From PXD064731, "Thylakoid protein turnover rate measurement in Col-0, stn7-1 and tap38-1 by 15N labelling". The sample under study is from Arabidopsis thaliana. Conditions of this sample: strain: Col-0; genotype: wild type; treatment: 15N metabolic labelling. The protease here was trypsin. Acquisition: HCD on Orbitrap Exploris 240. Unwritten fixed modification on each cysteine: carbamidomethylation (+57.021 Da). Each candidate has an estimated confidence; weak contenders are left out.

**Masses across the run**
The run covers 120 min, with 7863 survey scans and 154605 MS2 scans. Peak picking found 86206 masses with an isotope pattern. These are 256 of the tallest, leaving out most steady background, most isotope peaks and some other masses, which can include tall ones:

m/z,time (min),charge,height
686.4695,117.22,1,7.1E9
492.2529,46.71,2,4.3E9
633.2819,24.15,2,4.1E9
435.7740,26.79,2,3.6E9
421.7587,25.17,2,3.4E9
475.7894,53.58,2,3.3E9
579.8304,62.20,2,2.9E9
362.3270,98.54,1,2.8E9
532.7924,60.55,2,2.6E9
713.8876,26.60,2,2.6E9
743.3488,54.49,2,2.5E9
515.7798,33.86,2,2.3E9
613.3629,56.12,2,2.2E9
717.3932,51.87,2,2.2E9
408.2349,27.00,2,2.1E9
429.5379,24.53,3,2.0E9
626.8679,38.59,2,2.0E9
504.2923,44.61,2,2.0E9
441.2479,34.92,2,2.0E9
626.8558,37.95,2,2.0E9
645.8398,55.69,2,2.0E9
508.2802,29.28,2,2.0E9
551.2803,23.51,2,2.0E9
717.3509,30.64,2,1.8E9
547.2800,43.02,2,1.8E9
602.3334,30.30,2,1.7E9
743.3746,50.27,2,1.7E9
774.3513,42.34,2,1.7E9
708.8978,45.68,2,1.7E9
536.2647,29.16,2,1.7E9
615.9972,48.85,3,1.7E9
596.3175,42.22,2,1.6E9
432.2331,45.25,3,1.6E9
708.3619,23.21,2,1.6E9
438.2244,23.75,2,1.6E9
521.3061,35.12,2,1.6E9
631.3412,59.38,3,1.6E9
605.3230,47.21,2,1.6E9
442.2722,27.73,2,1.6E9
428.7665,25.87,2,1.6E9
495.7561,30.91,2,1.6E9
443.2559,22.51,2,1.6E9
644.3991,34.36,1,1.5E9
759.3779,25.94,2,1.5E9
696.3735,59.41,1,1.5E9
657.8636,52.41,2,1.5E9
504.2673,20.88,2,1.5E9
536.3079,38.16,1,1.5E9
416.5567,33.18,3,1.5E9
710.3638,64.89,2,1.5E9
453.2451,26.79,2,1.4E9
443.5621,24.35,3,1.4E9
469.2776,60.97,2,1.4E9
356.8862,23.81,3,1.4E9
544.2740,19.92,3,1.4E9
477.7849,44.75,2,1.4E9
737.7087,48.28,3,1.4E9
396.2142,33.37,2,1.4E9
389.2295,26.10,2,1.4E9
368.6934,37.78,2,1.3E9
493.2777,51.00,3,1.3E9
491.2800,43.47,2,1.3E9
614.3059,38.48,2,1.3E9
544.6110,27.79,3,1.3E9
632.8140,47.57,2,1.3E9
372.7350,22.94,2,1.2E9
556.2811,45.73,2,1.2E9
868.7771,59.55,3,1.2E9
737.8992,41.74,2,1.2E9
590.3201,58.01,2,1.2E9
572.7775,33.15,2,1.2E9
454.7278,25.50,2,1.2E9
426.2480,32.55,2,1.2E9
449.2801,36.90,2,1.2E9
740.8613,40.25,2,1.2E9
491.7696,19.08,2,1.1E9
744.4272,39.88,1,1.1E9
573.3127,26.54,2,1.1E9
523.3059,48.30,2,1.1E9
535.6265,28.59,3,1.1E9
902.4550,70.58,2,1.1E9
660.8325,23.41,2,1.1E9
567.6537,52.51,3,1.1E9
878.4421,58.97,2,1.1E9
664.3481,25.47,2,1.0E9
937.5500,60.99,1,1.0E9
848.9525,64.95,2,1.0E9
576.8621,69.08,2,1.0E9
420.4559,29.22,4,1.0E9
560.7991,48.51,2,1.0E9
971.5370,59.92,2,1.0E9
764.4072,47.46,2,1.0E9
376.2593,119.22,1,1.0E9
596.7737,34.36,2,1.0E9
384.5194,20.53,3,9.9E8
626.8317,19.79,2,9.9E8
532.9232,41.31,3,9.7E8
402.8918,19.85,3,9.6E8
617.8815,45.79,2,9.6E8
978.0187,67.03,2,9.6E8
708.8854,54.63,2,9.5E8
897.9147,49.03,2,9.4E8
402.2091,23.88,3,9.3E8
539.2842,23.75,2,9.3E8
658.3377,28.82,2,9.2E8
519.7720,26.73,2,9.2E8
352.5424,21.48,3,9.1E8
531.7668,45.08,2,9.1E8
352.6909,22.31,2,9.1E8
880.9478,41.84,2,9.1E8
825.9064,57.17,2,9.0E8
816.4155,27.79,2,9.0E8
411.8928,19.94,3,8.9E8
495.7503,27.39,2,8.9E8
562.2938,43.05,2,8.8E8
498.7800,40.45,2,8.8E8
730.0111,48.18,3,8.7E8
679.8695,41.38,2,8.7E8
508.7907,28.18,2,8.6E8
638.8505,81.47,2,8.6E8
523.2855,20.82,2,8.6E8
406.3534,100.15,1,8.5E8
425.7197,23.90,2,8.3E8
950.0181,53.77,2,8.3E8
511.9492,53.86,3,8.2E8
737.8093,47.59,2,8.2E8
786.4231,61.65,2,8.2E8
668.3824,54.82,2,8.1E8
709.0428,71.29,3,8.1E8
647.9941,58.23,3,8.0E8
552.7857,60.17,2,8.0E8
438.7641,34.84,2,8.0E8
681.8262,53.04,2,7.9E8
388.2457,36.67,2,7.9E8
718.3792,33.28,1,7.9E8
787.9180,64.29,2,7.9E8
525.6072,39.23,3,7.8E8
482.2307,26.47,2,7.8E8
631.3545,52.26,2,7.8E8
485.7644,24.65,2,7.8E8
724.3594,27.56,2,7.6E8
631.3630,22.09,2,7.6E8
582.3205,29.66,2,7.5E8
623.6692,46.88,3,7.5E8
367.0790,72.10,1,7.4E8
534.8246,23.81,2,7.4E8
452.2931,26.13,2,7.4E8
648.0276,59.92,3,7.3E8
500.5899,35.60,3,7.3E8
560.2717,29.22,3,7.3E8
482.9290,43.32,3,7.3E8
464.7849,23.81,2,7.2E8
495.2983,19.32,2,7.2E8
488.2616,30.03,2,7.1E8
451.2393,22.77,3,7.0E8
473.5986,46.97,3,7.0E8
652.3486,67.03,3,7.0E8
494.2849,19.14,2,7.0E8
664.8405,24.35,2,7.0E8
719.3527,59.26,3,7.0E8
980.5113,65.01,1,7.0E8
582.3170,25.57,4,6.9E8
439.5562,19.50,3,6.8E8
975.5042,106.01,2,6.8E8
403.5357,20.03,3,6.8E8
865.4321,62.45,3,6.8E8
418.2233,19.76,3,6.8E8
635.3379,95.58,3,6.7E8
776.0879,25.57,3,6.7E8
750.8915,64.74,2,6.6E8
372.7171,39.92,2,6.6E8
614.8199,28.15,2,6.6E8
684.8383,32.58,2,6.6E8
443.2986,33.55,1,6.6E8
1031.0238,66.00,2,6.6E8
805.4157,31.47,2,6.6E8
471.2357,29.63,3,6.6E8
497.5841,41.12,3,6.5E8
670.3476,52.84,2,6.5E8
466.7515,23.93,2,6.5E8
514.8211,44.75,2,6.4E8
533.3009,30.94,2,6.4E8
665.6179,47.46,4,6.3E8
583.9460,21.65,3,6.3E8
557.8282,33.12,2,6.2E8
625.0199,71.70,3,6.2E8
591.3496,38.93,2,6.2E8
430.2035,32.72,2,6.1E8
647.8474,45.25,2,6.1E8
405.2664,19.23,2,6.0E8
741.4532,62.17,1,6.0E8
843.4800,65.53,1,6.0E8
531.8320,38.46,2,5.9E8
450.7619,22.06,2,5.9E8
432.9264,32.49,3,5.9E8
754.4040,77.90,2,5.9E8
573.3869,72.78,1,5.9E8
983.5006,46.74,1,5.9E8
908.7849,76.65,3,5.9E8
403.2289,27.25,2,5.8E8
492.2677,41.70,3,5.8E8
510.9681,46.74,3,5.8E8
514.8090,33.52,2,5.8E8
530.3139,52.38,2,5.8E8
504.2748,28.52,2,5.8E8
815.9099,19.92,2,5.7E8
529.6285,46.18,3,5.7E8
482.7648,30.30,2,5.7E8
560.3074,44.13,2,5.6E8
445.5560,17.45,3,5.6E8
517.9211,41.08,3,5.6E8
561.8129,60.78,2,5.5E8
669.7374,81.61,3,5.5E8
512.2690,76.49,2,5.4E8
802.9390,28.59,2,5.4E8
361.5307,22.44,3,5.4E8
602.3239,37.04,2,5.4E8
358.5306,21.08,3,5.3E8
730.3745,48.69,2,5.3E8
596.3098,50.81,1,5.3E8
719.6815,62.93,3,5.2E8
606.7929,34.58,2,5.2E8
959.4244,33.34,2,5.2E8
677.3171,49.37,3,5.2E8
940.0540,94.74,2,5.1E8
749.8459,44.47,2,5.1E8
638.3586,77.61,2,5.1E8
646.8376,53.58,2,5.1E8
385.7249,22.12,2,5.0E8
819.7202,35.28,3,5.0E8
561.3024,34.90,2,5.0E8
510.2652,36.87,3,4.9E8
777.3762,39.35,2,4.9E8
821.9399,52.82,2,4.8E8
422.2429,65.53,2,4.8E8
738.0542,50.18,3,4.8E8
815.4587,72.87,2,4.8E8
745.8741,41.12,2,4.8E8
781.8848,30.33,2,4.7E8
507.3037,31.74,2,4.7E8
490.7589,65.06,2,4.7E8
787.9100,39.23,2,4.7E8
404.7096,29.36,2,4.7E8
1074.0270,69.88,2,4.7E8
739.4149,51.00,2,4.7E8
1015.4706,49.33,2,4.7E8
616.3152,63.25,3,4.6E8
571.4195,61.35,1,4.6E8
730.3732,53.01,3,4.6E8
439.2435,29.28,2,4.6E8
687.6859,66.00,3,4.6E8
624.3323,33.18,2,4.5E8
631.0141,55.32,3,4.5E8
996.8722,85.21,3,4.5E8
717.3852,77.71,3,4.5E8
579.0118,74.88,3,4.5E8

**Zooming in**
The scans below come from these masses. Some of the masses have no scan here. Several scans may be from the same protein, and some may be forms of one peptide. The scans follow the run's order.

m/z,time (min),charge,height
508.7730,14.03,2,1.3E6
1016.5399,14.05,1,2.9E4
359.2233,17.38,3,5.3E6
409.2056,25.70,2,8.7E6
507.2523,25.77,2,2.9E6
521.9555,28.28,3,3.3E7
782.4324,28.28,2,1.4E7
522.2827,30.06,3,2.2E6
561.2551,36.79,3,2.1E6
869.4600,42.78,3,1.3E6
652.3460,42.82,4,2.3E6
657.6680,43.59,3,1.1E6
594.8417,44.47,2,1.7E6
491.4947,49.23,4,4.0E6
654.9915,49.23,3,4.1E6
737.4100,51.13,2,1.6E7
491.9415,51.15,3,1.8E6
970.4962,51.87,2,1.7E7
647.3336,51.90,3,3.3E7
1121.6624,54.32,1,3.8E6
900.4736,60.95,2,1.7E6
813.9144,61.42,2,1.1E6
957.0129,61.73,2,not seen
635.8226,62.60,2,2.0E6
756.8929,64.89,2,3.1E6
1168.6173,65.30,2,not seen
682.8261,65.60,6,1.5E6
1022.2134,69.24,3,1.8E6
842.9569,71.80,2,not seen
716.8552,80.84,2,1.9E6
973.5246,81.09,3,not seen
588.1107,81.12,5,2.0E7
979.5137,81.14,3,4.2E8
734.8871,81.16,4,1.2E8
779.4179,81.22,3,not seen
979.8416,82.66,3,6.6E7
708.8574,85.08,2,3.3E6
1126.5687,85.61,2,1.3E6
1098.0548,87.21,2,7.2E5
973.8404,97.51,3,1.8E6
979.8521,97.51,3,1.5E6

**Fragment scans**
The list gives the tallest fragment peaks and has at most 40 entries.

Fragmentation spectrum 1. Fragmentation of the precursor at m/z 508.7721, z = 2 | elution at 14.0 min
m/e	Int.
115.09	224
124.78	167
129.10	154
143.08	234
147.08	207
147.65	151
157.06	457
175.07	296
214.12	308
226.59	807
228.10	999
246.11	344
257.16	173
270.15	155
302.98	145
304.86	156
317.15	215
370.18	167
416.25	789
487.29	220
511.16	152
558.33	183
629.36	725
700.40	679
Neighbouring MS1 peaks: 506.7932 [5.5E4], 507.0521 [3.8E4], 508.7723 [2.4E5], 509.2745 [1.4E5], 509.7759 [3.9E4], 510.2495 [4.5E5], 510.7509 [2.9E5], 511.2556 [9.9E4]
What each peak is: 115.09 int(AA-CO); 129.10 y(1)-H2O; 143.08 int(AA); 147.08 a(2); 157.06 b(2)-H2O; 175.07 b(2); 214.12 int(AAA); 228.10 b(3)-H2O; 246.11 b(3); 317.15 b(4); 416.25 y(4); 487.29 y(5); 558.33 y(6); 629.36 y(7); 700.40 y(8)
Peptide call: SSAAAAAAPATK - confident

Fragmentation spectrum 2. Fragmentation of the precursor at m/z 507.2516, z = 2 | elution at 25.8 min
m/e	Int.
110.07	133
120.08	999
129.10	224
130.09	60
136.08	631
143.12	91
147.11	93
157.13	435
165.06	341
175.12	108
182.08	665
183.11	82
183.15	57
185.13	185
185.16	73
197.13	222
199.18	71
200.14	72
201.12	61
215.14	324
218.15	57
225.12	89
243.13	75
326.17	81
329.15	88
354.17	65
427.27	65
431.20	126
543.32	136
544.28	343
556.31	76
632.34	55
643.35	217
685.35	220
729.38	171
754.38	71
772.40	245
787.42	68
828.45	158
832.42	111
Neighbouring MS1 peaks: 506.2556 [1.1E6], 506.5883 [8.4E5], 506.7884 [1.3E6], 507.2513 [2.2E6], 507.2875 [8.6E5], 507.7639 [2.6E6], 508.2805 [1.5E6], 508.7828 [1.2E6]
What each peak is: 120.08 imm. F; 136.08 imm. Y; 182.08 y(1); 183.11 b(2)-NH3; 200.14 b(2); 329.15 y(2); 427.27 b(4); 556.31 b(5); 685.35 b(6); 832.42 b(7)
Peptide call: KAQVEEFY - confident

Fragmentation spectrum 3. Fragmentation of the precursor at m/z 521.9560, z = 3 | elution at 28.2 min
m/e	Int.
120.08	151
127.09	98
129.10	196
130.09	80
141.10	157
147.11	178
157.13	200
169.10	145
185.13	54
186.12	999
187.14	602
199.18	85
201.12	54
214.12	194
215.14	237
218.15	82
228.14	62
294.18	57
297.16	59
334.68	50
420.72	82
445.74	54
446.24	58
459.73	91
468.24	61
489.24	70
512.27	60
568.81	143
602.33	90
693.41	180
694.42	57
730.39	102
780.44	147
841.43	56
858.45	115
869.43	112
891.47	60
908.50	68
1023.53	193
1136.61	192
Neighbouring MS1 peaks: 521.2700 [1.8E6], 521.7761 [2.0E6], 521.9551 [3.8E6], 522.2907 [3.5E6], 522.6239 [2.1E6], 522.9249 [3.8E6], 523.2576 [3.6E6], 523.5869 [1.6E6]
What each peak is: 129.10 y(1)-H2O; 130.09 y(1)-NH3; 147.11 y(1); 157.13 int(LA-CO); 185.13 int(LA); 186.12 a(2); 187.14 int(TI-CO); 201.12 y(2)-NH3; 214.12 b(2); 215.14 int(TI); 218.15 y(2); 297.16 b(3)-H2O; 446.24 y(8)-NH3²⁺; 512.27 y(9)²⁺; 568.81 y(10)²⁺; 693.41 y(6); 780.44 y(7); 891.47 y(8)-NH3; 908.50 y(8); 1023.53 y(9); 1136.61 y(10)
Peptide call: NVTILDQSPHQLAK - confident

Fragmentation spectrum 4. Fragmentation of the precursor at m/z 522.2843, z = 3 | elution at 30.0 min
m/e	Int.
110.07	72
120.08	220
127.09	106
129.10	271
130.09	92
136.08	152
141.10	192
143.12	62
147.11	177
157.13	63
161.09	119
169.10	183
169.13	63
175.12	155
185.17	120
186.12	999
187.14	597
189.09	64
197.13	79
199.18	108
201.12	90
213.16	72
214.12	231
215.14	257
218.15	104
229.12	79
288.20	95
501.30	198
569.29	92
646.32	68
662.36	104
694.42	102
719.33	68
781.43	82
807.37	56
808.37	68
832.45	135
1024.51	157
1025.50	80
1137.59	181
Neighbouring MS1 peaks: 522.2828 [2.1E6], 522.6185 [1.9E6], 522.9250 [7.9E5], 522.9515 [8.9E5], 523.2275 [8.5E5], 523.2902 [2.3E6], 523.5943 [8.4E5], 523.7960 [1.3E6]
Relative to scan 3, this peptide measures about 0.98 Da heavier. Recurring here: scan 3's b(2), y(1) and y(2). Moved by the same mass, divided by the ion's charge: that scan's y(7) to 781.43, y(9) to 1024.51, y(10) to 1137.59, y(10)²⁺ to 569.29.
What each peak is: 110.07 imm. H; 129.10 y(1)-H2O; 130.09 y(1)-NH3; 147.11 y(1); 186.12 a(2); 201.12 y(2)-NH3; 214.12 b(2); 218.15 y(2); 569.29 y(10)²⁺; 781.43 y(7); 1024.51 y(9); 1137.59 y(10)
Peptide call: NVTILDQSPHQ[+0.9840]LAK - likely; else NVTILDQ[+0.9840]SPHQLAK - unlikely
The site of the modification is ambiguous.

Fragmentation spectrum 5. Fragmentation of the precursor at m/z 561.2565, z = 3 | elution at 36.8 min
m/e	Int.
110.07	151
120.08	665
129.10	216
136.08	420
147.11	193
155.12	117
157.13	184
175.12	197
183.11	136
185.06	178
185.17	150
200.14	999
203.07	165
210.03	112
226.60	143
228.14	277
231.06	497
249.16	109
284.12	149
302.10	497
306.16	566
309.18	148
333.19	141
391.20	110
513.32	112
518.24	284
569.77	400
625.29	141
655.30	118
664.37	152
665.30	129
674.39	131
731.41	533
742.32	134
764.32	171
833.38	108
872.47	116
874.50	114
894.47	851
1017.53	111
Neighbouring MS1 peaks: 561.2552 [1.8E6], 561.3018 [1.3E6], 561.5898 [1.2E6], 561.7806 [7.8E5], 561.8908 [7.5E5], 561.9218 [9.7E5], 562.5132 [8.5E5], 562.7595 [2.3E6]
What each peak is: 110.07 imm. H; 175.12 y(1); 203.07 a(2); 231.06 b(2); 284.12 int(PAD); 302.10 b(3); 306.16 y(2); 518.24 y(4); 569.77 y(10)²⁺; 625.29 y(11)-H2O²⁺; 655.30 y(5)
Peptide call: DDALEPADLSHPDMR - confident

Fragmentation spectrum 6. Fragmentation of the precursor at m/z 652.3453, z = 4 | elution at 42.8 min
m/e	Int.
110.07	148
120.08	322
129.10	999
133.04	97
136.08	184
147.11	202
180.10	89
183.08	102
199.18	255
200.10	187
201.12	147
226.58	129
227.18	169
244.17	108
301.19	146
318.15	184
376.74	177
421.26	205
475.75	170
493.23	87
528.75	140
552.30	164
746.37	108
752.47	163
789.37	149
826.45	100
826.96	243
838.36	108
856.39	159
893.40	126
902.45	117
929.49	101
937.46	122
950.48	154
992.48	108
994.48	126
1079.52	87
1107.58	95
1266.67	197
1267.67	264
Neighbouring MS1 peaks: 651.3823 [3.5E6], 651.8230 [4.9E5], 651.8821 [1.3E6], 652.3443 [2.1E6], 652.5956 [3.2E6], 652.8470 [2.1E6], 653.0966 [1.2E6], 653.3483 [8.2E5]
What each peak is: 110.07 imm. H; 129.10 y(1)-H2O; 133.04 imm. C(cam); 147.11 y(1); 244.17 y(2); 301.19 y(3); 376.74 y(7)²⁺; 421.26 b(4); 528.75 b(10)²⁺; 552.30 b(5); 746.37 b(15)-NH3²⁺; 752.47 y(7); 826.45 y(17)²⁺; 838.36 b(8)-H2O; 1266.67 y(13); 1267.67 y(13)+i
Peptide call: HGLIMGCSVTGVKPASGDSPLQLGPK - probable

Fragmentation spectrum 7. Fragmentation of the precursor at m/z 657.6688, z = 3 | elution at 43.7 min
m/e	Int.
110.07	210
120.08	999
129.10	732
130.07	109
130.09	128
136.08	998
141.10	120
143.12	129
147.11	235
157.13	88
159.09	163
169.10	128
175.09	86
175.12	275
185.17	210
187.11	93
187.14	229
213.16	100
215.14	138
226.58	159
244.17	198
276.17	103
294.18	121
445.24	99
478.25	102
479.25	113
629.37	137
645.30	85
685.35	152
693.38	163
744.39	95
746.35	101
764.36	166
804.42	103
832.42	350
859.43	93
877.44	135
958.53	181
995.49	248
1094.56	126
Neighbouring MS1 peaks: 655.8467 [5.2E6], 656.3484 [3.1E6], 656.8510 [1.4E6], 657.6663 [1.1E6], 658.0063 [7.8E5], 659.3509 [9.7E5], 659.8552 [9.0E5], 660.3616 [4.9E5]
What each peak is: 120.08 imm. F; 129.10 y(1)-H2O; 130.09 y(1)-NH3; 136.08 imm. Y; 147.11 y(1); 159.09 imm. W; 185.17 int(VI-CO); 187.14 int(IT-CO); 213.16 int(VI); 215.14 int(IT); 244.17 y(2); 445.24 y(4); 645.30 y(5)-H2O; 685.35 b(6); 746.35 y(6)-H2O; 764.36 y(6); 832.42 b(7); 859.43 y(7)-H2O; 877.44 y(7); 995.49 b(8); 1094.56 b(9)
Peptide call: KAQVEEFYVITW[+31.9898]NSPK - probable

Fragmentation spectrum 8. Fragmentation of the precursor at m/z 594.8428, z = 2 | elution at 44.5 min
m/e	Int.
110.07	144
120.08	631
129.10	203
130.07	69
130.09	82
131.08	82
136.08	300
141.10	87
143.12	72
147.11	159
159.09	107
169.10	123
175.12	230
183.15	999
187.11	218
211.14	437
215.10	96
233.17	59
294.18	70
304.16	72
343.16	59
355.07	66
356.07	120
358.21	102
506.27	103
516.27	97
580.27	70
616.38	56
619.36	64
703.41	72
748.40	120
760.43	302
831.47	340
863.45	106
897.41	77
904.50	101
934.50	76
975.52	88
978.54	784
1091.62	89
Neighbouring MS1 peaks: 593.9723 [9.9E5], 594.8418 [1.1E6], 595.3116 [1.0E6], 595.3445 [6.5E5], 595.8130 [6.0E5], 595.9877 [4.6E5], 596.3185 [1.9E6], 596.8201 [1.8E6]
What each peak is: 120.08 imm. F; 175.12 y(1); 183.15 a(2); 211.14 b(2); 358.21 b(3); 616.38 y(6); 703.41 y(7); 760.43 y(8); 831.47 y(9); 978.54 y(10); 1091.62 y(11)
Peptide call: PIFAGSTGGLLR - confident

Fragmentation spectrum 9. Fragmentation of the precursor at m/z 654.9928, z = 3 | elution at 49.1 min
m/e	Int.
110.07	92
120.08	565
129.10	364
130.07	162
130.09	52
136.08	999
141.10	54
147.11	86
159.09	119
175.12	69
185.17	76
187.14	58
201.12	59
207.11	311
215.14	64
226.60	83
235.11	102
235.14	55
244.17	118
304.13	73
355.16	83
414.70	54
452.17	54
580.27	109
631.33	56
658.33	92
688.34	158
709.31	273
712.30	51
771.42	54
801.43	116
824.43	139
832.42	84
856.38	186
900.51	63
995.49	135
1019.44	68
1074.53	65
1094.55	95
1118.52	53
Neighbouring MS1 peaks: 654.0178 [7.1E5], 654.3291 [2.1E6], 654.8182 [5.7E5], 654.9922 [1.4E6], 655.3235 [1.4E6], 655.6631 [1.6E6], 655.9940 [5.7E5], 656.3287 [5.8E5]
What each peak is: 120.08 imm. F; 129.10 y(1)-H2O; 130.09 y(1)-NH3; 136.08 imm. Y; 147.11 y(1); 159.09 imm. W; 187.14 int(IT-CO); 215.14 int(IT); 244.17 y(2); 355.16 b(6)²⁺; 452.17 int(AQVE[+23.9581]); 580.27 b(5); 631.33 y(5); 709.31 b(6); 856.38 b(7); 1019.44 b(8); 1118.52 b(9)
Peptide call: KAQVEEFYVITWNSPK and an aluminium ion in place of three protons (+23.958 Da), position not fixed by the fragments - probable

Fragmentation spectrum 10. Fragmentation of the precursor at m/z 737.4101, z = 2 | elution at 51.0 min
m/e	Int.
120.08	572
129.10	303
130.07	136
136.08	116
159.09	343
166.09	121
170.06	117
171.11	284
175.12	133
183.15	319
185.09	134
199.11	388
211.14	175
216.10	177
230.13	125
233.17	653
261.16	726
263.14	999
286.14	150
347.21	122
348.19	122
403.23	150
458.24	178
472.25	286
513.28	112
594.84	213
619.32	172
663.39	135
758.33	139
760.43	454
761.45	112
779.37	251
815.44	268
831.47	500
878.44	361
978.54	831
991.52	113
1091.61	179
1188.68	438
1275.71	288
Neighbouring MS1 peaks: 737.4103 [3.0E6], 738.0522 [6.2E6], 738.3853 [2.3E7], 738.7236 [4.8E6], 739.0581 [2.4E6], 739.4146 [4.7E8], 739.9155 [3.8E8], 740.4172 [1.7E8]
Relative to scan 8, this peptide measures about 285.13 Da heavier. The peaks in common include scan 8's y(1), y(8), y(9) and y(10).
What each peak is: 120.08 imm. F; 171.11 a(2); 175.12 y(1); 199.11 b(2); 216.10 int(AGS); 286.14 b(3); 594.84 y(12)²⁺; 760.43 y(8); 831.47 y(9); 978.54 y(10); 1188.68 y(12); 1275.71 y(13)
Peptide call: TPSPIFAGSTGGLLR - confident

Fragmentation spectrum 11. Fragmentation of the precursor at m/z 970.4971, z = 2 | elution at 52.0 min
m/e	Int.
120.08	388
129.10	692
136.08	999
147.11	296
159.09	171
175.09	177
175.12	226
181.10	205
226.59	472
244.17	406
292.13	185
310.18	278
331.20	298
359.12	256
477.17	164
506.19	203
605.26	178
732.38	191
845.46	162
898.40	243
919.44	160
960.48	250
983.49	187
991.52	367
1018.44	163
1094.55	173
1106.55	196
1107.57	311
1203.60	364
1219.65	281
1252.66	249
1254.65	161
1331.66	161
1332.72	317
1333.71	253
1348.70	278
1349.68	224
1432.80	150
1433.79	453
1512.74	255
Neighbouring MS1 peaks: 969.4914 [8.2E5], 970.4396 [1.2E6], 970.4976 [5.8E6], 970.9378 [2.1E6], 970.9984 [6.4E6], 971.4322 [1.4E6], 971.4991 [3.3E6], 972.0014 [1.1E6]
What each peak is: 120.08 imm. F; 129.10 y(1)-H2O; 136.08 imm. Y; 147.11 y(1); 159.09 imm. W; 244.17 y(2); 331.20 y(3); 732.38 y(6); 845.46 y(7); 1094.55 b(9); 1107.57 y(9); 1254.65 y(10); 1512.74 y(12)
Peptide call: KAQVEEFYVITWNSPK picked at isotope +1 - likely; else KAQ[+0.9840]VEEFYVITWNSPK - unlikely
A deamidated peptide is hard to tell from a heavier isotope of the unmodified one.

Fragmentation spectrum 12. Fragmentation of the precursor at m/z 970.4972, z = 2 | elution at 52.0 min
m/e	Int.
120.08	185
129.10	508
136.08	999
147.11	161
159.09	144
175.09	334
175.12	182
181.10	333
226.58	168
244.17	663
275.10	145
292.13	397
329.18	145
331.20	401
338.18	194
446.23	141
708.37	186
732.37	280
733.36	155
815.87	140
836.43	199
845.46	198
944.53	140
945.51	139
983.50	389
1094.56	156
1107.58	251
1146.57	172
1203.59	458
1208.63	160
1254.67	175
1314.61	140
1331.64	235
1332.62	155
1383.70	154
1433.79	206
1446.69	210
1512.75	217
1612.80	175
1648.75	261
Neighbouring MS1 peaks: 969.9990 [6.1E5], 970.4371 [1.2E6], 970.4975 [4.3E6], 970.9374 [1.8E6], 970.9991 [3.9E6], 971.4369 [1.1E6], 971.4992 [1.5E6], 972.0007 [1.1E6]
What each peak is: 120.08 imm. F; 129.10 y(1)-H2O; 136.08 imm. Y; 147.11 y(1); 159.09 imm. W; 244.17 y(2); 329.18 b(3); 331.20 y(3); 732.37 y(6); 845.46 y(7); 944.53 y(8); 1107.58 y(9); 1208.63 b(10); 1254.67 y(10); 1383.70 y(11); 1512.75 y(12)
Peptide call: KAQ[+0.9840]VEEFYVITWNSPK - probable

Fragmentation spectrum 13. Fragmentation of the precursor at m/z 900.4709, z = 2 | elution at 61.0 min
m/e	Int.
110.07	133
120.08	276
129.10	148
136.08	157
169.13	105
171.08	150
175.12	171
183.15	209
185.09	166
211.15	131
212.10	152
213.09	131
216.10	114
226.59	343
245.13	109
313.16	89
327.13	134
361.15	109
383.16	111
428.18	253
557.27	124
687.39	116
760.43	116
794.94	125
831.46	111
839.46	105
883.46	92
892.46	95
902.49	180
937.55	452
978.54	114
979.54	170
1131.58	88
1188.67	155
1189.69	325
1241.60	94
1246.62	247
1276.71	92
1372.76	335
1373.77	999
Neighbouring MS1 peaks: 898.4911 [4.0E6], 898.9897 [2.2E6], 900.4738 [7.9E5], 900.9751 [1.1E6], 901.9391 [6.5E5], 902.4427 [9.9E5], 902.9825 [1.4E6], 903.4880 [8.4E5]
Against scan 10, this peptide measures about 326.12 Da heavier. The peaks in common include scan 10's y(1), y(8), y(9), y(10) and y(12).
What each peak is: 120.08 imm. F; 175.12 y(1); 185.09 a(2); 213.09 b(2); 216.10 int(AGS); 327.13 b(3); 428.18 b(4); 760.43 y(8); 831.46 y(9); 978.54 y(10); 1188.67 y(12); 1372.76 y(14)
Peptide call: DPNTPSPIFAGSTGGLLR - probable

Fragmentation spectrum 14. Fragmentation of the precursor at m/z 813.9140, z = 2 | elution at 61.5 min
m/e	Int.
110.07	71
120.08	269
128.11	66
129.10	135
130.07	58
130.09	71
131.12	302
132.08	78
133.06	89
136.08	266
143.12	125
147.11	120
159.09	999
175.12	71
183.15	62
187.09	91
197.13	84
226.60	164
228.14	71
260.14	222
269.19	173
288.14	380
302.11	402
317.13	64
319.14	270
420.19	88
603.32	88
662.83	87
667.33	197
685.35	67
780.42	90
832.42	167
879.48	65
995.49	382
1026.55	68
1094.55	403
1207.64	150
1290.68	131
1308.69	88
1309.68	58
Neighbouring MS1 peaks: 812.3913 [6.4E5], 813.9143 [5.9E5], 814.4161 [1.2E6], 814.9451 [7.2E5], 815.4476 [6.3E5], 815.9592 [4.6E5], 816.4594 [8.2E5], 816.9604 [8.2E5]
Relative to scan 7, this peptide measures about 344.17 Da lighter. The peaks in common include that scan's b(6), b(7), b(8) and b(9). Moved by the same mass: scan 7's y(6) to 420.19 (y(3) here).
What each peak is: 120.08 imm. F; 133.06 y(1); 136.08 imm. Y; 159.09 imm. W; 228.14 int(QV); 260.14 int(TW-CO); 288.14 int(TW); 302.11 y(2)-NH3; 319.14 y(2); 420.19 y(3); 685.35 b(6); 832.42 b(7); 995.49 b(8); 1094.55 b(9); 1207.64 b(10); 1290.68 b(11)-H2O; 1308.69 b(11)
Peptide call: KAQVEEFYVITWN - confident

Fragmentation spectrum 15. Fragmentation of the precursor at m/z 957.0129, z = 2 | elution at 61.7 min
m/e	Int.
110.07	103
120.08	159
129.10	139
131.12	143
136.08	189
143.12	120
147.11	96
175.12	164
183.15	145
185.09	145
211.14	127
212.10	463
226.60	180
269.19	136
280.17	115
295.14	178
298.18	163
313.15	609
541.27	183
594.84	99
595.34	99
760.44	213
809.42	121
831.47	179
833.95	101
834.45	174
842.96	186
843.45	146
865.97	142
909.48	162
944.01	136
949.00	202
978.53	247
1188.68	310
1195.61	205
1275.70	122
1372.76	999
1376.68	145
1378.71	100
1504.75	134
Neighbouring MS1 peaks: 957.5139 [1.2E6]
Relative to scan 13, the neutral mass is about 113.08 Da heavier. Shared peaks include that scan's y(1), y(8), y(9), y(10), y(12) and y(14). Moved by the same mass: scan 13's b(4) to 541.27 (b(5) here).
What each peak is: 120.08 imm. F; 175.12 y(1); 183.15 int(PI-CO); 185.09 int(PS); 211.14 int(PI); 212.10 int(PN); 295.14 int(PNT-H2O); 298.18 a(3); 313.15 int(PNT); 541.27 b(5); 594.84 y(12)²⁺; 595.34 y(12)²⁺+i; 760.44 y(8); 831.47 y(9); 833.95 y(17)-H2O²⁺; 834.45 y(17)-NH3²⁺; 842.96 y(17)²⁺; 978.53 y(10); 1188.68 y(12); 1275.70 y(13); 1372.76 y(14)
Peptide call: LDPNTPSPIFAGSTGGLLR - probable

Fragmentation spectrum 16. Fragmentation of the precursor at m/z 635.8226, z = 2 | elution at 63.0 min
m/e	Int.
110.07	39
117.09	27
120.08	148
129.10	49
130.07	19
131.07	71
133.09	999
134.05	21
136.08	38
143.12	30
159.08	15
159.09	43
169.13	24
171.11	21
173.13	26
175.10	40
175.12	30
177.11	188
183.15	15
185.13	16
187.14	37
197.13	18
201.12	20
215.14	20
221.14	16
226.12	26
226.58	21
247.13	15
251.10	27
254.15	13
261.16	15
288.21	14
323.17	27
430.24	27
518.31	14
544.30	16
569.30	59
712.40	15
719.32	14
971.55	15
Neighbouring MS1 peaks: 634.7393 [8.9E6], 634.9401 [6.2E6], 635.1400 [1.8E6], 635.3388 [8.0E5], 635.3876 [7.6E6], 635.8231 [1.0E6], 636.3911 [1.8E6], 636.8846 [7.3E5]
What each peak is: 120.08 imm. F; 134.05 y(1); 247.13 y(2); 569.30 y(5)
Peptide call: EAPVGFTPPQLD - possible

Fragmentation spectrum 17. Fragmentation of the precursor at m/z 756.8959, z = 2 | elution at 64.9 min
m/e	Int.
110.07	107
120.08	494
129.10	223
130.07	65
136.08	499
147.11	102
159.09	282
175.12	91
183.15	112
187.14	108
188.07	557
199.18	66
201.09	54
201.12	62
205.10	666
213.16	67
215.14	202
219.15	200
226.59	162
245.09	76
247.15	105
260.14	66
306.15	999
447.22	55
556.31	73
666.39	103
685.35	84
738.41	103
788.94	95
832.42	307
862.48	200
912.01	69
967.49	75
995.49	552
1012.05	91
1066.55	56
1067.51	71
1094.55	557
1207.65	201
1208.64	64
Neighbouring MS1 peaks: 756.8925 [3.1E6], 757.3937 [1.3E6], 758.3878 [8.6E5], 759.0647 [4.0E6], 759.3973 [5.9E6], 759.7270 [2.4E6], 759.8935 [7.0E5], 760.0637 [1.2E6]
Against scan 14, this peptide measures about 114.04 Da lighter. Recurring here: that scan's b(6), b(7), b(8), b(9) and b(10). Shifted by that mass: that scan's y(3) to 306.15 (y(2) here).
What each peak is: 120.08 imm. F; 136.08 imm. Y; 159.09 imm. W; 187.14 int(IT-CO); 205.10 y(1); 213.16 int(VI); 215.14 int(IT); 306.15 y(2); 556.31 b(5); 685.35 b(6); 832.42 b(7); 967.49 a(8); 995.49 b(8); 1066.55 a(9); 1094.55 b(9); 1207.65 b(10)
Peptide call: KAQVEEFYVITW - confident

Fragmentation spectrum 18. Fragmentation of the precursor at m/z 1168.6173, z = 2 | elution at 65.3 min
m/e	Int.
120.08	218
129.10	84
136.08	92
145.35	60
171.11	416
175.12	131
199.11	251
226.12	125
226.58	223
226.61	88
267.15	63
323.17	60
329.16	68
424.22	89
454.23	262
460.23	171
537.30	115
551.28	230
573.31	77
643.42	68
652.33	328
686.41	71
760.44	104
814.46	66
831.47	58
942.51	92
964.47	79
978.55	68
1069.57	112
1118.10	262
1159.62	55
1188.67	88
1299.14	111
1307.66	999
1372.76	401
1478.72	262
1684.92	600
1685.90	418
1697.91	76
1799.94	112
Against scan 15, this peptide measures about 423.21 Da heavier. The peaks in common include that scan's y(1), y(8), y(9), y(10), y(12) and y(14). Moved by the same mass: that scan's b(5) to 964.47 (b(9) here).
What each peak is: 120.08 imm. F; 171.11 a(2); 175.12 y(1); 199.11 b(2); 226.12 int(PQ); 323.17 int(PPQ); 424.22 b(4); 454.23 int(PQLD); 537.30 b(5); 551.28 int(PPQLD); 652.33 b(6); 760.44 y(8); 814.46 y(9)-NH3; 831.47 y(9); 964.47 b(9); 978.55 y(10); 1069.57 y(21)²⁺; 1118.10 y(22)²⁺; 1159.62 prec-H2O²⁺; 1188.67 y(12); 1372.76 y(14); 1684.92 y(17); 1799.94 y(18)
Peptide call: TPPQLDPNTPSPIFAGSTGGLLR - confident

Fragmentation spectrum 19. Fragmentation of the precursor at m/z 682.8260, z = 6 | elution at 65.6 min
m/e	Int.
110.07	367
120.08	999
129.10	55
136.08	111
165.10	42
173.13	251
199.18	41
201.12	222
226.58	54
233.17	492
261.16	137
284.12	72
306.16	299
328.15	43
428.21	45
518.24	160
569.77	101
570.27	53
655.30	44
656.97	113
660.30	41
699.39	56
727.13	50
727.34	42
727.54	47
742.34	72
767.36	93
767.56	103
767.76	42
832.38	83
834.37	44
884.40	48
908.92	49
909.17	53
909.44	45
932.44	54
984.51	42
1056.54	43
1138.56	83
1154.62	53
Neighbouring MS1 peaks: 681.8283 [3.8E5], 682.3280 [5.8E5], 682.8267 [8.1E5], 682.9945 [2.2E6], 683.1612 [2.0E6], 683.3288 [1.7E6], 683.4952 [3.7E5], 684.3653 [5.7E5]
Relative to scan 5, this peptide measures about 2410.16 Da heavier. Recurring here: that scan's y(2), y(4), y(5) and y(10)²⁺.
What each peak is: 110.07 imm. H; 120.08 imm. F; 136.08 imm. Y; 173.13 int(LS-CO); 201.12 int(LS); 233.17 a(2); 261.16 b(2); 284.12 int(PAD); 306.16 y(2); 328.15 y(5)²⁺; 428.21 y(7)²⁺; 518.24 y(4); 569.77 y(10)²⁺; 655.30 y(5); 656.97 y(17)³⁺; 742.34 y(6)
Peptide call: FLSIVYDHVINPGHWTEDMRDDALEPADLSHPDMR - possible

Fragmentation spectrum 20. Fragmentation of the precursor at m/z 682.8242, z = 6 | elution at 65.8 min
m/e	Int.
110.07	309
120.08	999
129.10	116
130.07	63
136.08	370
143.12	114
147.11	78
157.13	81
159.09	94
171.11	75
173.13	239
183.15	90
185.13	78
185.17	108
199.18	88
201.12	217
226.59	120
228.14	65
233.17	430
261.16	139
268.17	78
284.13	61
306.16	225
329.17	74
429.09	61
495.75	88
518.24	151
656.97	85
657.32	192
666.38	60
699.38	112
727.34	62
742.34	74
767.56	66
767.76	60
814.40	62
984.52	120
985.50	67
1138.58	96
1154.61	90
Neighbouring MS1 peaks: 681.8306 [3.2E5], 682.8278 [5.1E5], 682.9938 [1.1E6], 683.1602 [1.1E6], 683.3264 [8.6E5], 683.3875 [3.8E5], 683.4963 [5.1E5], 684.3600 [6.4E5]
What each peak is: 110.07 imm. H; 120.08 imm. F; 136.08 imm. Y; 157.13 int(AL-CO); 159.09 imm. W; 173.13 int(LS-CO); 185.13 int(AL); 201.12 int(LS); 228.14 int(IN); 233.17 a(2); 261.16 b(2); 284.13 int(PAD); 306.16 y(2); 518.24 y(4); 656.97 y(17)³⁺; 742.34 y(6)
Peptide call: FLSIVYDHVINPGHWTEDMRDDALEPADLSHPDMR - possible

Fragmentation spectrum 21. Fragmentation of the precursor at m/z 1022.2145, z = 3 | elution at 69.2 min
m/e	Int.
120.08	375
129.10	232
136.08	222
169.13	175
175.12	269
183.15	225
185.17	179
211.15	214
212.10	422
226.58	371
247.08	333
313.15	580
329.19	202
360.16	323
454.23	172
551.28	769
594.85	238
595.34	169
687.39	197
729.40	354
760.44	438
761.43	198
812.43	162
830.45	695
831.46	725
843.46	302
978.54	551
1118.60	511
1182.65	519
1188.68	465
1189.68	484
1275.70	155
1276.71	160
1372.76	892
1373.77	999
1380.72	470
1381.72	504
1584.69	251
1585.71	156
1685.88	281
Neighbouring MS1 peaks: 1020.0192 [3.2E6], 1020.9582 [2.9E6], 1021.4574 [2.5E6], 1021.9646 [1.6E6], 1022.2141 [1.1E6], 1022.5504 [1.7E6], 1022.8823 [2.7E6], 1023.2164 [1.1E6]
Compared with scan 18, the neutral mass is about 728.40 Da heavier. Shared peaks include scan 18's y(1), y(8), y(9), y(10), y(12) and y(14). Shifted by that mass: scan 18's b(6) to 1380.72 (b(13) here).
What each peak is: 120.08 imm. F; 175.12 y(1); 183.15 int(PI-CO); 211.15 int(PI); 212.10 int(PN); 313.15 int(PNT); 329.19 b(3); 454.23 int(PQLD); 551.28 int(PPQLD); 594.85 y(12)²⁺; 729.40 b(7); 760.44 y(8); 812.43 b(8)-H2O; 830.45 b(8); 831.46 y(9); 978.54 y(10); 1188.68 y(12); 1189.68 y(12)+i; 1275.70 y(13); 1276.71 y(13)+i; 1372.76 y(14); 1373.77 y(14)+i; 1380.72 b(13); 1381.72 b(13)+i
Peptide call: KEAPVGFTPPQLDPNTPSPIFAGSTGGLLR - probable

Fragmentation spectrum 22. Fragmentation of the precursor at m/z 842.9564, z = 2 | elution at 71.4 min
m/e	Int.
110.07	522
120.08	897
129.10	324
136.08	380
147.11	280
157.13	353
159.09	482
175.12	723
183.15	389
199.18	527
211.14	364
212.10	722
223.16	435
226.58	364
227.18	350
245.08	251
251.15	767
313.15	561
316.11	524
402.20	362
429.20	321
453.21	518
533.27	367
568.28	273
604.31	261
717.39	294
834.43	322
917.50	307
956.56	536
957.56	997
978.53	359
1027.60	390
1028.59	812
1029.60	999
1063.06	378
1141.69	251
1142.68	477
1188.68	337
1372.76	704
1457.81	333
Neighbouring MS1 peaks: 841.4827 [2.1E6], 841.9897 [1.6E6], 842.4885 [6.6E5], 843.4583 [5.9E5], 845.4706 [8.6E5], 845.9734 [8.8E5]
Relative to scan 13, this peptide measures about 115.03 Da lighter. The peaks in common include that scan's y(1), y(10), y(12) and y(14). Moved by the same mass: scan 13's b(3) to 212.10 (b(2) here), b(4) to 313.15 (b(3) here).
What each peak is: 120.08 imm. F; 175.12 y(1); 212.10 b(2); 313.15 b(3); 978.53 y(10); 1188.68 y(12); 1372.76 y(14)
Peptide call: PNTPSPIFAGSTGGLLR - likely

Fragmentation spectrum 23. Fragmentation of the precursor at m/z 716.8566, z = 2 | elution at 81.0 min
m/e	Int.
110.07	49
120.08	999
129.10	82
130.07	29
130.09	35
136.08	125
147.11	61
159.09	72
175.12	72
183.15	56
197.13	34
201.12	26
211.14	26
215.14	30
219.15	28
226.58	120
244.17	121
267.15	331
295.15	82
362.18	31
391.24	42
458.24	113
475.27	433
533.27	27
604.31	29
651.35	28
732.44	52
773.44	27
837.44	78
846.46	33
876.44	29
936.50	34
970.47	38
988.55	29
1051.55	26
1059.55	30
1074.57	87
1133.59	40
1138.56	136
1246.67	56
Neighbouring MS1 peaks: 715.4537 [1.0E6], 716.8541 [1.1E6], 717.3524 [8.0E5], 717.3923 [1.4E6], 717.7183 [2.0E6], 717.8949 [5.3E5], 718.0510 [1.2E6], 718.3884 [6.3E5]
What each peak is: 120.08 imm. F; 129.10 y(1)-H2O; 130.09 y(1)-NH3; 147.11 y(1); 159.09 imm. W; 244.17 y(2); 267.15 a(2); 295.15 b(2); 391.24 y(3); 651.35 y(5); 773.44 y(6)-CH4SO; 837.44 y(6); 936.50 y(7); 1074.57 y(9)-CH4SO; 1138.56 y(9)
Peptide call: FFSDVWM[+15.9949]LFPK - confident

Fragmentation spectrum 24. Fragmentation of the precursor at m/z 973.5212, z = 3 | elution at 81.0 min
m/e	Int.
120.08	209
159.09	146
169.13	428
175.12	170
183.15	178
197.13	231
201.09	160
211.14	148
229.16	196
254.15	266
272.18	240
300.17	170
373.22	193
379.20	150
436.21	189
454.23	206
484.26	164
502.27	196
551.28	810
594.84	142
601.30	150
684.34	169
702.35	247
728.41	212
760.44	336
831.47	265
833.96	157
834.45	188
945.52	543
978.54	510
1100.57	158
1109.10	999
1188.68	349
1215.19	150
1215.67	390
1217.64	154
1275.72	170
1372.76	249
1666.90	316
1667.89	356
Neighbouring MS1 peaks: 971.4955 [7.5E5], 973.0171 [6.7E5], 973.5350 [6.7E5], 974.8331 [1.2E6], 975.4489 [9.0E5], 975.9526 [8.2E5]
What each peak is: 120.08 imm. F; 169.13 int(PV-CO); 175.12 y(1); 183.15 int(PI-CO); 197.13 int(PV); 201.09 b(2); 211.14 int(PI); 254.15 int(PVG); 379.20 b(4)-H2O; 454.23 b(5); 502.27 int(PVGFT); 551.28 int(PPQLD); 594.84 y(12)²⁺; 601.30 b(6); 684.34 b(7)-H2O; 702.35 b(7); 728.41 y(15)²⁺; 760.44 y(8); 831.47 y(9); 833.96 y(17)²⁺; 834.45 y(17)²⁺+i; 978.54 y(10); 1100.57 y(22)-NH3²⁺; 1109.10 y(22)²⁺; 1188.68 y(12); 1275.72 y(13); 1372.76 y(14); 1666.90 y(17)
Peptide call: EAPVGFTPPQLDPNT[-18.0106]PSPIFAGSTGGLLR - unlikely

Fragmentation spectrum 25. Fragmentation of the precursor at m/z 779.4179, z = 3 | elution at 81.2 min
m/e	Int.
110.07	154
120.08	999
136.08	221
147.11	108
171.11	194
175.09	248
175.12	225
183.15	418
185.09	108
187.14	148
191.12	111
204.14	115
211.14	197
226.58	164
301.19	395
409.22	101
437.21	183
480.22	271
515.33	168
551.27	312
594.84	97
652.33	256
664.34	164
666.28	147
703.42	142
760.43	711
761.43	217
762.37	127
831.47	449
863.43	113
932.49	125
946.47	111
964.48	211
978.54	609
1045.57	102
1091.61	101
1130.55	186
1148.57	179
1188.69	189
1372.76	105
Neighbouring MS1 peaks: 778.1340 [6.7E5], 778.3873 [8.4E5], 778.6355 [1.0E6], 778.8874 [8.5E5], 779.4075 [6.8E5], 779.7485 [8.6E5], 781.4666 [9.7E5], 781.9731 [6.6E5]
The same neutral mass as scan 18, in a different charge state, but 16 min later. Shared peaks include that scan's b(6), b(9), y(1), y(8), y(9), y(10), y(12) and y(14).
What each peak is: 120.08 imm. F; 171.11 a(2); 175.12 y(1); 183.15 int(PI-CO); 185.09 int(PS); 211.14 int(PI); 515.33 y(5); 594.84 y(12)²⁺; 652.33 b(6); 703.42 y(7); 760.43 y(8); 831.47 y(9); 863.43 b(8); 946.47 b(9)-H2O; 964.48 b(9); 978.54 y(10); 1091.61 y(11); 1130.55 b(11)-H2O; 1148.57 b(11); 1188.69 y(12); 1372.76 y(14)
Peptide call: TPPQLDPNTPSPIFAGSTGGLLR - confident

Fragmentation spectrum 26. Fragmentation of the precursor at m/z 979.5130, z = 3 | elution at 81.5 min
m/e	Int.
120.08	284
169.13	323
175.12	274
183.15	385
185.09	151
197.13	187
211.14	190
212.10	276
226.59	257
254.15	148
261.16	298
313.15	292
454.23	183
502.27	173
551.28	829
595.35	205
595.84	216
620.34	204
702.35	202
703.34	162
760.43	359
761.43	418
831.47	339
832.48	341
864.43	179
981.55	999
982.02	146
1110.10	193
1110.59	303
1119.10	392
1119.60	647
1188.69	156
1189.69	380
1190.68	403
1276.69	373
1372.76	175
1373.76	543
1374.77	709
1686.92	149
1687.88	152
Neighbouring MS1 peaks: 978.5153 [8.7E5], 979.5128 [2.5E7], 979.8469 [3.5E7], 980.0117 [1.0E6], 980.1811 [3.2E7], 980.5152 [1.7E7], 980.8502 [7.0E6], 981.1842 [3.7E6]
Relative to scan 21, the neutral mass is about 128.10 Da lighter. Shared peaks include scan 21's y(1), y(8), y(9), y(12) and y(14). Shifted by that mass: scan 21's b(8) to 702.35 (b(7) here).
What each peak is: 120.08 imm. F; 175.12 y(1); 254.15 int(PVG); 313.15 int(PNT); 454.23 b(5); 502.27 int(PVGFT); 551.28 int(PPQLD); 702.35 b(7); 760.43 y(8); 831.47 y(9); 832.48 y(9)+i; 1188.69 y(12); 1372.76 y(14)
Peptide call: EAPVGFTPPQLDPNTPSPIFAGSTGGLLR - probable

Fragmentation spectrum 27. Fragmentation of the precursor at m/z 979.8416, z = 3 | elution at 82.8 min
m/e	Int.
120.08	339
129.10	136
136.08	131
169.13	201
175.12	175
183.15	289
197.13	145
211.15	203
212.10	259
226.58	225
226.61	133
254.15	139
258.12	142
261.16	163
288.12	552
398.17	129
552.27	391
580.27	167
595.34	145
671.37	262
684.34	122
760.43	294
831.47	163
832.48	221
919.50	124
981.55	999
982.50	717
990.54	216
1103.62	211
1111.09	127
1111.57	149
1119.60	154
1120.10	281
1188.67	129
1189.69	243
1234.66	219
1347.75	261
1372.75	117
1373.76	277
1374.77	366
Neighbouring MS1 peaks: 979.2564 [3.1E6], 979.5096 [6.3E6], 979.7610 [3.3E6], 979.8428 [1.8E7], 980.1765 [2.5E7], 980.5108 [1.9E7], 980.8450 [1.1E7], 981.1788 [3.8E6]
What each peak is: 120.08 imm. F; 175.12 y(1); 684.34 b(7)-H2O; 760.43 y(8); 831.47 y(9); 1119.60 b(11)-H2O; 1188.67 y(12); 1372.75 y(14)
Peptide call: EAPVGFTPPQLDPN[+0.9840]TPSPIFAGSTGGLLR - unlikely; else EAPVGFTPPQ[+0.9840]LDPNTPSPIFAGSTGGLLR - unlikely
The site of the modification is ambiguous.

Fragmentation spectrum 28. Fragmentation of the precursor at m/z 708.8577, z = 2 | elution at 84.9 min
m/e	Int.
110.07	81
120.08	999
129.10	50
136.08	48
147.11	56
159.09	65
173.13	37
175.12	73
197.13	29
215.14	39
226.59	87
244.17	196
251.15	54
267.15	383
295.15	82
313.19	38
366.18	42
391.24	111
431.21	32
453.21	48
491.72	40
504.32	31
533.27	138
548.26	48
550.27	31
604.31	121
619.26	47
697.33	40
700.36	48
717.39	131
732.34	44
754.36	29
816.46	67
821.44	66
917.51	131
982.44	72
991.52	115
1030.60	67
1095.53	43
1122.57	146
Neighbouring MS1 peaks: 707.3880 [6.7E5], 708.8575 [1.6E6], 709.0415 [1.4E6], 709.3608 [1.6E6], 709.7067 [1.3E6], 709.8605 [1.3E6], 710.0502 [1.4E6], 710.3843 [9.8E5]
Against scan 23, this peptide measures about 16.00 Da lighter. The peaks in common include scan 23's b(2), y(1), y(2) and y(3). Moved by the same mass: scan 23's y(6) to 821.44, y(9) to 1122.57.
What each peak is: 120.08 imm. F; 129.10 y(1)-H2O; 147.11 y(1); 159.09 imm. W; 244.17 y(2); 267.15 a(2); 295.15 b(2); 391.24 y(3); 431.21 int(WML); 504.32 y(4); 821.44 y(6); 1122.57 y(9)
Peptide call: FFSDVWMLFPK - confident
Probably co-isolated: HLSDPFGNNLLTVIAGTAER/3 at m/z 709.04, with 175.12 y(1); 251.15 b(2); 453.21 b(4); 533.27 y(5); 604.31 y(6); 697.33 b(6); 717.39 y(7); 754.36 b(7); 816.46 y(8); 917.51 y(9); 982.44 b(9); 1030.60 y(10); 1095.53 b(10)

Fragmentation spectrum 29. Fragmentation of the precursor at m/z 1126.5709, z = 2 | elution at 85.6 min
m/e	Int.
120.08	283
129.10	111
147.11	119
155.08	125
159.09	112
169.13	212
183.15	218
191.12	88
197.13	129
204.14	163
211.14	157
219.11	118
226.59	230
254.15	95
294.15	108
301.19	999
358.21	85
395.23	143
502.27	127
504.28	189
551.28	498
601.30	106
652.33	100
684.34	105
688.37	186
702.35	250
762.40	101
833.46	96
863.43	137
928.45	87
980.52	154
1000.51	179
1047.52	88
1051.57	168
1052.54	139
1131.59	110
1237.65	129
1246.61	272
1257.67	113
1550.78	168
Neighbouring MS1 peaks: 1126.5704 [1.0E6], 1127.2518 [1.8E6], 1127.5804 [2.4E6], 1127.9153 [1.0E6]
Compared with scan 26, this peptide measures about 684.39 Da lighter. Shared peaks include that scan's b(7). Shifted by that mass: that scan's y(12) to 504.28 (y(5) here), y(14) to 688.37 (y(7) here).
What each peak is: 120.08 imm. F; 254.15 int(PVG); 294.15 y(3); 358.21 int(PIF); 395.23 int(PSPI); 502.27 int(PVGFT); 504.28 y(5); 551.28 int(PPQLD); 601.30 b(6); 684.34 b(7)-H2O; 688.37 y(7); 702.35 b(7); 1000.51 y(10); 1550.78 y(15)
Peptide call: EAPVGFTPPQLDPNTPSPIFAG - probable

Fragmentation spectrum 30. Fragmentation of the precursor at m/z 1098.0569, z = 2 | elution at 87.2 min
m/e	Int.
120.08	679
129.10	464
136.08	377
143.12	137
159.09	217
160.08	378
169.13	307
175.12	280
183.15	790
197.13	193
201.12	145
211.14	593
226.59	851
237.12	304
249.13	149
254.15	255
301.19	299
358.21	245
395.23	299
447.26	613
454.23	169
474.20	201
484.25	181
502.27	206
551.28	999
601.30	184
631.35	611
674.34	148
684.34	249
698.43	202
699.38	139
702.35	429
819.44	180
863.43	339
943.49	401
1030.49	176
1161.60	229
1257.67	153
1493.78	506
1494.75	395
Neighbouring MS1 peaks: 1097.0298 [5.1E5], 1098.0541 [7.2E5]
Relative to scan 29, the neutral mass is about 57.03 Da lighter. The peaks in common include scan 29's b(6) and b(7). Moved by the same mass: that scan's y(3) to 237.12 (y(2) here), y(5) to 447.26 (y(4) here), y(7) to 631.35 (y(6) here), y(10) to 943.49 (y(9) here), y(15) to 1493.78 (y(14) here).
What each peak is: 120.08 imm. F; 237.12 y(2); 254.15 int(PVG); 358.21 int(PIF); 395.23 int(PSPI); 447.26 y(4); 454.23 b(5); 502.27 int(PVGFT); 551.28 int(PPQLD); 601.30 b(6); 631.35 y(6); 684.34 b(7)-H2O; 702.35 b(7); 943.49 y(9); 1493.78 y(14)
Peptide call: EAPVGFTPPQLDPNTPSPIFA - probable

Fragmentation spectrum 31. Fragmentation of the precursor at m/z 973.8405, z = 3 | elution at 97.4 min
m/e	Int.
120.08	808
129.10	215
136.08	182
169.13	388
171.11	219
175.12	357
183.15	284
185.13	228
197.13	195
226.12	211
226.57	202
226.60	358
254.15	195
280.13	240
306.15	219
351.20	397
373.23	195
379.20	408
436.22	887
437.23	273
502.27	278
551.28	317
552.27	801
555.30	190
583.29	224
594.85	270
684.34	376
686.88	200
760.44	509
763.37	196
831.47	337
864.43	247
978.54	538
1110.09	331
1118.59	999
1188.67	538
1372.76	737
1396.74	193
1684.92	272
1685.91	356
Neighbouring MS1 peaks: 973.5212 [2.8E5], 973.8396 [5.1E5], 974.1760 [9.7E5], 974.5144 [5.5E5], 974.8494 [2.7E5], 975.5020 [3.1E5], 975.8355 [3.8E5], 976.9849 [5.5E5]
What each peak is: 120.08 imm. F; 169.13 int(PV-CO); 171.11 int(GL); 175.12 y(1); 197.13 int(PV); 254.15 int(PVG); 280.13 b(3)-H2O; 306.15 int(GFT); 379.20 b(4)-H2O; 436.22 b(5)-H2O; 502.27 int(PVGFT); 583.29 b(6)-H2O; 594.85 y(12)²⁺; 684.34 b(7)-H2O; 686.88 y(14)²⁺; 760.44 y(8); 831.47 y(9); 978.54 y(10); 1188.67 y(12); 1372.76 y(14); 1684.92 y(17); 1685.91 y(17)+i
Peptide call: EAPVGFTPPQ[-17.0265]LDPNTPSPIFAGSTGGLLR - unlikely; else EAPVGFTPPQLDPN[-17.0265]TPSPIFAGSTGGLLR - unlikely
The site of the modification is ambiguous.

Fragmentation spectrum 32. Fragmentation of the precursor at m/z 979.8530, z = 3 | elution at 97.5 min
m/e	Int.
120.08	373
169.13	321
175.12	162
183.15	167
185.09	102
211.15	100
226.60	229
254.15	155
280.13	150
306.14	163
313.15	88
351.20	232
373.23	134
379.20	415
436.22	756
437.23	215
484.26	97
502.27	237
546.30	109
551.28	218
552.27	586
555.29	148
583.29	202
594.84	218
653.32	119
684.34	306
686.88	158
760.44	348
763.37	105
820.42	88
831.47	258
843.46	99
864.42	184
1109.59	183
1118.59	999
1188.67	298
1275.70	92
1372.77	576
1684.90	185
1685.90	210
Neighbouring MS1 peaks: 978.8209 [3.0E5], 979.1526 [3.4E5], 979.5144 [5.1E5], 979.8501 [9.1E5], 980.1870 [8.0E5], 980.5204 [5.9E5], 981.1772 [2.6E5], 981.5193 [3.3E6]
Against scan 26, this peptide measures about 1.02 Da heavier. Recurring here: that scan's y(1), y(8), y(9), y(12) and y(14).
What each peak is: 120.08 imm. F; 175.12 y(1); 183.15 int(PI-CO); 185.09 int(PS); 211.15 int(PI); 254.15 int(PVG); 280.13 b(3)-H2O; 306.14 int(GFT); 379.20 b(4)-H2O; 436.22 b(5)-H2O; 502.27 int(PVGFT); 551.28 int(PPQLD); 583.29 b(6)-H2O; 594.84 y(12)²⁺; 684.34 b(7)-H2O; 686.88 y(14)²⁺; 760.44 y(8); 831.47 y(9); 843.46 y(17)²⁺; 1109.59 y(22)-H2O²⁺; 1118.59 y(22)²⁺; 1188.67 y(12); 1275.70 y(13); 1372.77 y(14); 1685.90 y(17)
Peptide call: EAPVGFTPPQLDPN[+0.9840]TPSPIFAGSTGGLLR - possible; else EAPVGFTPPQ[+0.9840]LDPNTPSPIFAGSTGGLLR - unlikely; else EAPVGFTPPQLDPNTPSPIFAGSTGGLLR picked at isotope +1 - unlikely

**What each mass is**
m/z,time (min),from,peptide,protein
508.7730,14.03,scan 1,SSAAAAAAPATK,psaD1
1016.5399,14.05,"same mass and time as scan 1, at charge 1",SSAAAAAAPATK,psaD1
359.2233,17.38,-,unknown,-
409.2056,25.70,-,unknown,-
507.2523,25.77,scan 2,KAQVEEFY,psaD1 (or a close relative)
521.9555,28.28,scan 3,NVTILDQSPHQLAK,VTE3
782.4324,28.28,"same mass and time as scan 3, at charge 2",NVTILDQSPHQLAK,VTE3
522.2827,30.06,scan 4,NVTILDQSPHQ[+0.9840]LAK (site uncertain),VTE3
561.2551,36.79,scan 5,DDALEPADLSHPDMR,VTE3
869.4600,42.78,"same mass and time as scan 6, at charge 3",HGLIMGCSVTGVKPASGDSPLQLGPK,VTE3
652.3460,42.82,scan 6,HGLIMGCSVTGVKPASGDSPLQLGPK,VTE3
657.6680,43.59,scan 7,KAQVEEFYVITW[+31.9898]NSPK,psaD1 (or a close relative)
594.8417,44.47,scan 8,PIFAGSTGGLLR,psaD1 (or a close relative)
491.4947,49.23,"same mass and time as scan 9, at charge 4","KAQVEEFYVITWNSPK, carrying an aluminium ion in place of three protons (+23.958 Da) at an undetermined site",psaD1 (or a close relative)
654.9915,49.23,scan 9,KAQVEEFYVITWNSPK with an aluminium ion in place of three protons (+23.958 Da) (unlocalised),psaD1 (or a close relative)
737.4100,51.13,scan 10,TPSPIFAGSTGGLLR,psaD1 (or a close relative)
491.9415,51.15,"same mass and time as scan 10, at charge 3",TPSPIFAGSTGGLLR,psaD1 (or a close relative)
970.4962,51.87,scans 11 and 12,KAQ[+0.9840]VEEFYVITWNSPK,psaD1 (or a close relative)
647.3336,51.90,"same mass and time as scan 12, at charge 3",KAQ[+0.9840]VEEFYVITWNSPK,psaD1 (or a close relative)
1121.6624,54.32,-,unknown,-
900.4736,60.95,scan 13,DPNTPSPIFAGSTGGLLR,psaD1 (or a close relative)
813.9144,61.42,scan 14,KAQVEEFYVITWN,psaD1 (or a close relative)
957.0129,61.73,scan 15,LDPNTPSPIFAGSTGGLLR,psaD1 (or a close relative)
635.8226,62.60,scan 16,EAPVGFTPPQLD (only a guess),"psaD1 (or a close relative), if the peptide is right"
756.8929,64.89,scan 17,KAQVEEFYVITW,psaD1 (or a close relative)
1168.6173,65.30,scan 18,TPPQLDPNTPSPIFAGSTGGLLR,psaD1 (or a close relative)
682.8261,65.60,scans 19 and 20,FLSIVYDHVINPGHWTEDMRDDALEPADLSHPDMR (uncertain),"VTE3, if the peptide is right"
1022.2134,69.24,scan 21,KEAPVGFTPPQLDPNTPSPIFAGSTGGLLR,psaD1 (or a close relative)
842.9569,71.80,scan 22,PNTPSPIFAGSTGGLLR (uncertain),"psaD1 (or a close relative), if the peptide is right"
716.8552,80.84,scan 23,FFSDVWM[+15.9949]LFPK,VTE3
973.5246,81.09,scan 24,EAPVGFTPPQLDPNT[-18.0106]PSPIFAGSTGGLLR (only a guess),"psaD1 (or a close relative), if the peptide is right"
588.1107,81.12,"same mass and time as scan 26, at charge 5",EAPVGFTPPQLDPNTPSPIFAGSTGGLLR,psaD1 (or a close relative)
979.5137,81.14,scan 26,EAPVGFTPPQLDPNTPSPIFAGSTGGLLR,psaD1 (or a close relative)
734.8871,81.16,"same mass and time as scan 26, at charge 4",EAPVGFTPPQLDPNTPSPIFAGSTGGLLR,psaD1 (or a close relative)
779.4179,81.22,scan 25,TPPQLDPNTPSPIFAGSTGGLLR,psaD1 (or a close relative)
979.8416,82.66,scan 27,EAPVGFTPPQLDPN[+0.9840]TPSPIFAGSTGGLLR (only a guess),"psaD1 (or a close relative), if the peptide is right"
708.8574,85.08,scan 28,FFSDVWMLFPK,VTE3
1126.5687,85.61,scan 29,EAPVGFTPPQLDPNTPSPIFAG,psaD1 (or a close relative)
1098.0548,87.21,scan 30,EAPVGFTPPQLDPNTPSPIFA,psaD1 (or a close relative)
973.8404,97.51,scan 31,EAPVGFTPPQ[-17.0265]LDPNTPSPIFAGSTGGLLR (only a guess),"psaD1 (or a close relative), if the peptide is right"
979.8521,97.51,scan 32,EAPVGFTPPQLDPN[+0.9840]TPSPIFAGSTGGLLR (modification uncertain),psaD1 (or a close relative)

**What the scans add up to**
- Scans 1, 2, 7, 8, 9, 10, 11, 12, 13, 14, 15, 17, 18, 21, 25, 26, 29, 30 and 32: 14 peptides of Photosystem I reaction center subunit II-1, chloroplastic (psaD1, Q9S7H1). These scans cover residues 50-106 of its 208 residues. 13 of the peptides could also come from a close relative. Scans 16, 22, 24, 27 and 31 may belong here too.
- Scans 3, 4, 5, 6, 23 and 28: 4 peptides of 2-methyl-6-phytyl-1,4-hydroquinone methyltransferase, chloroplastic (VTE3, Q9LY74). These scans cover residues 99-113, 136-149, 223-233 and 265-290 of its 338 residues. Scans 19 and 20 may belong here too.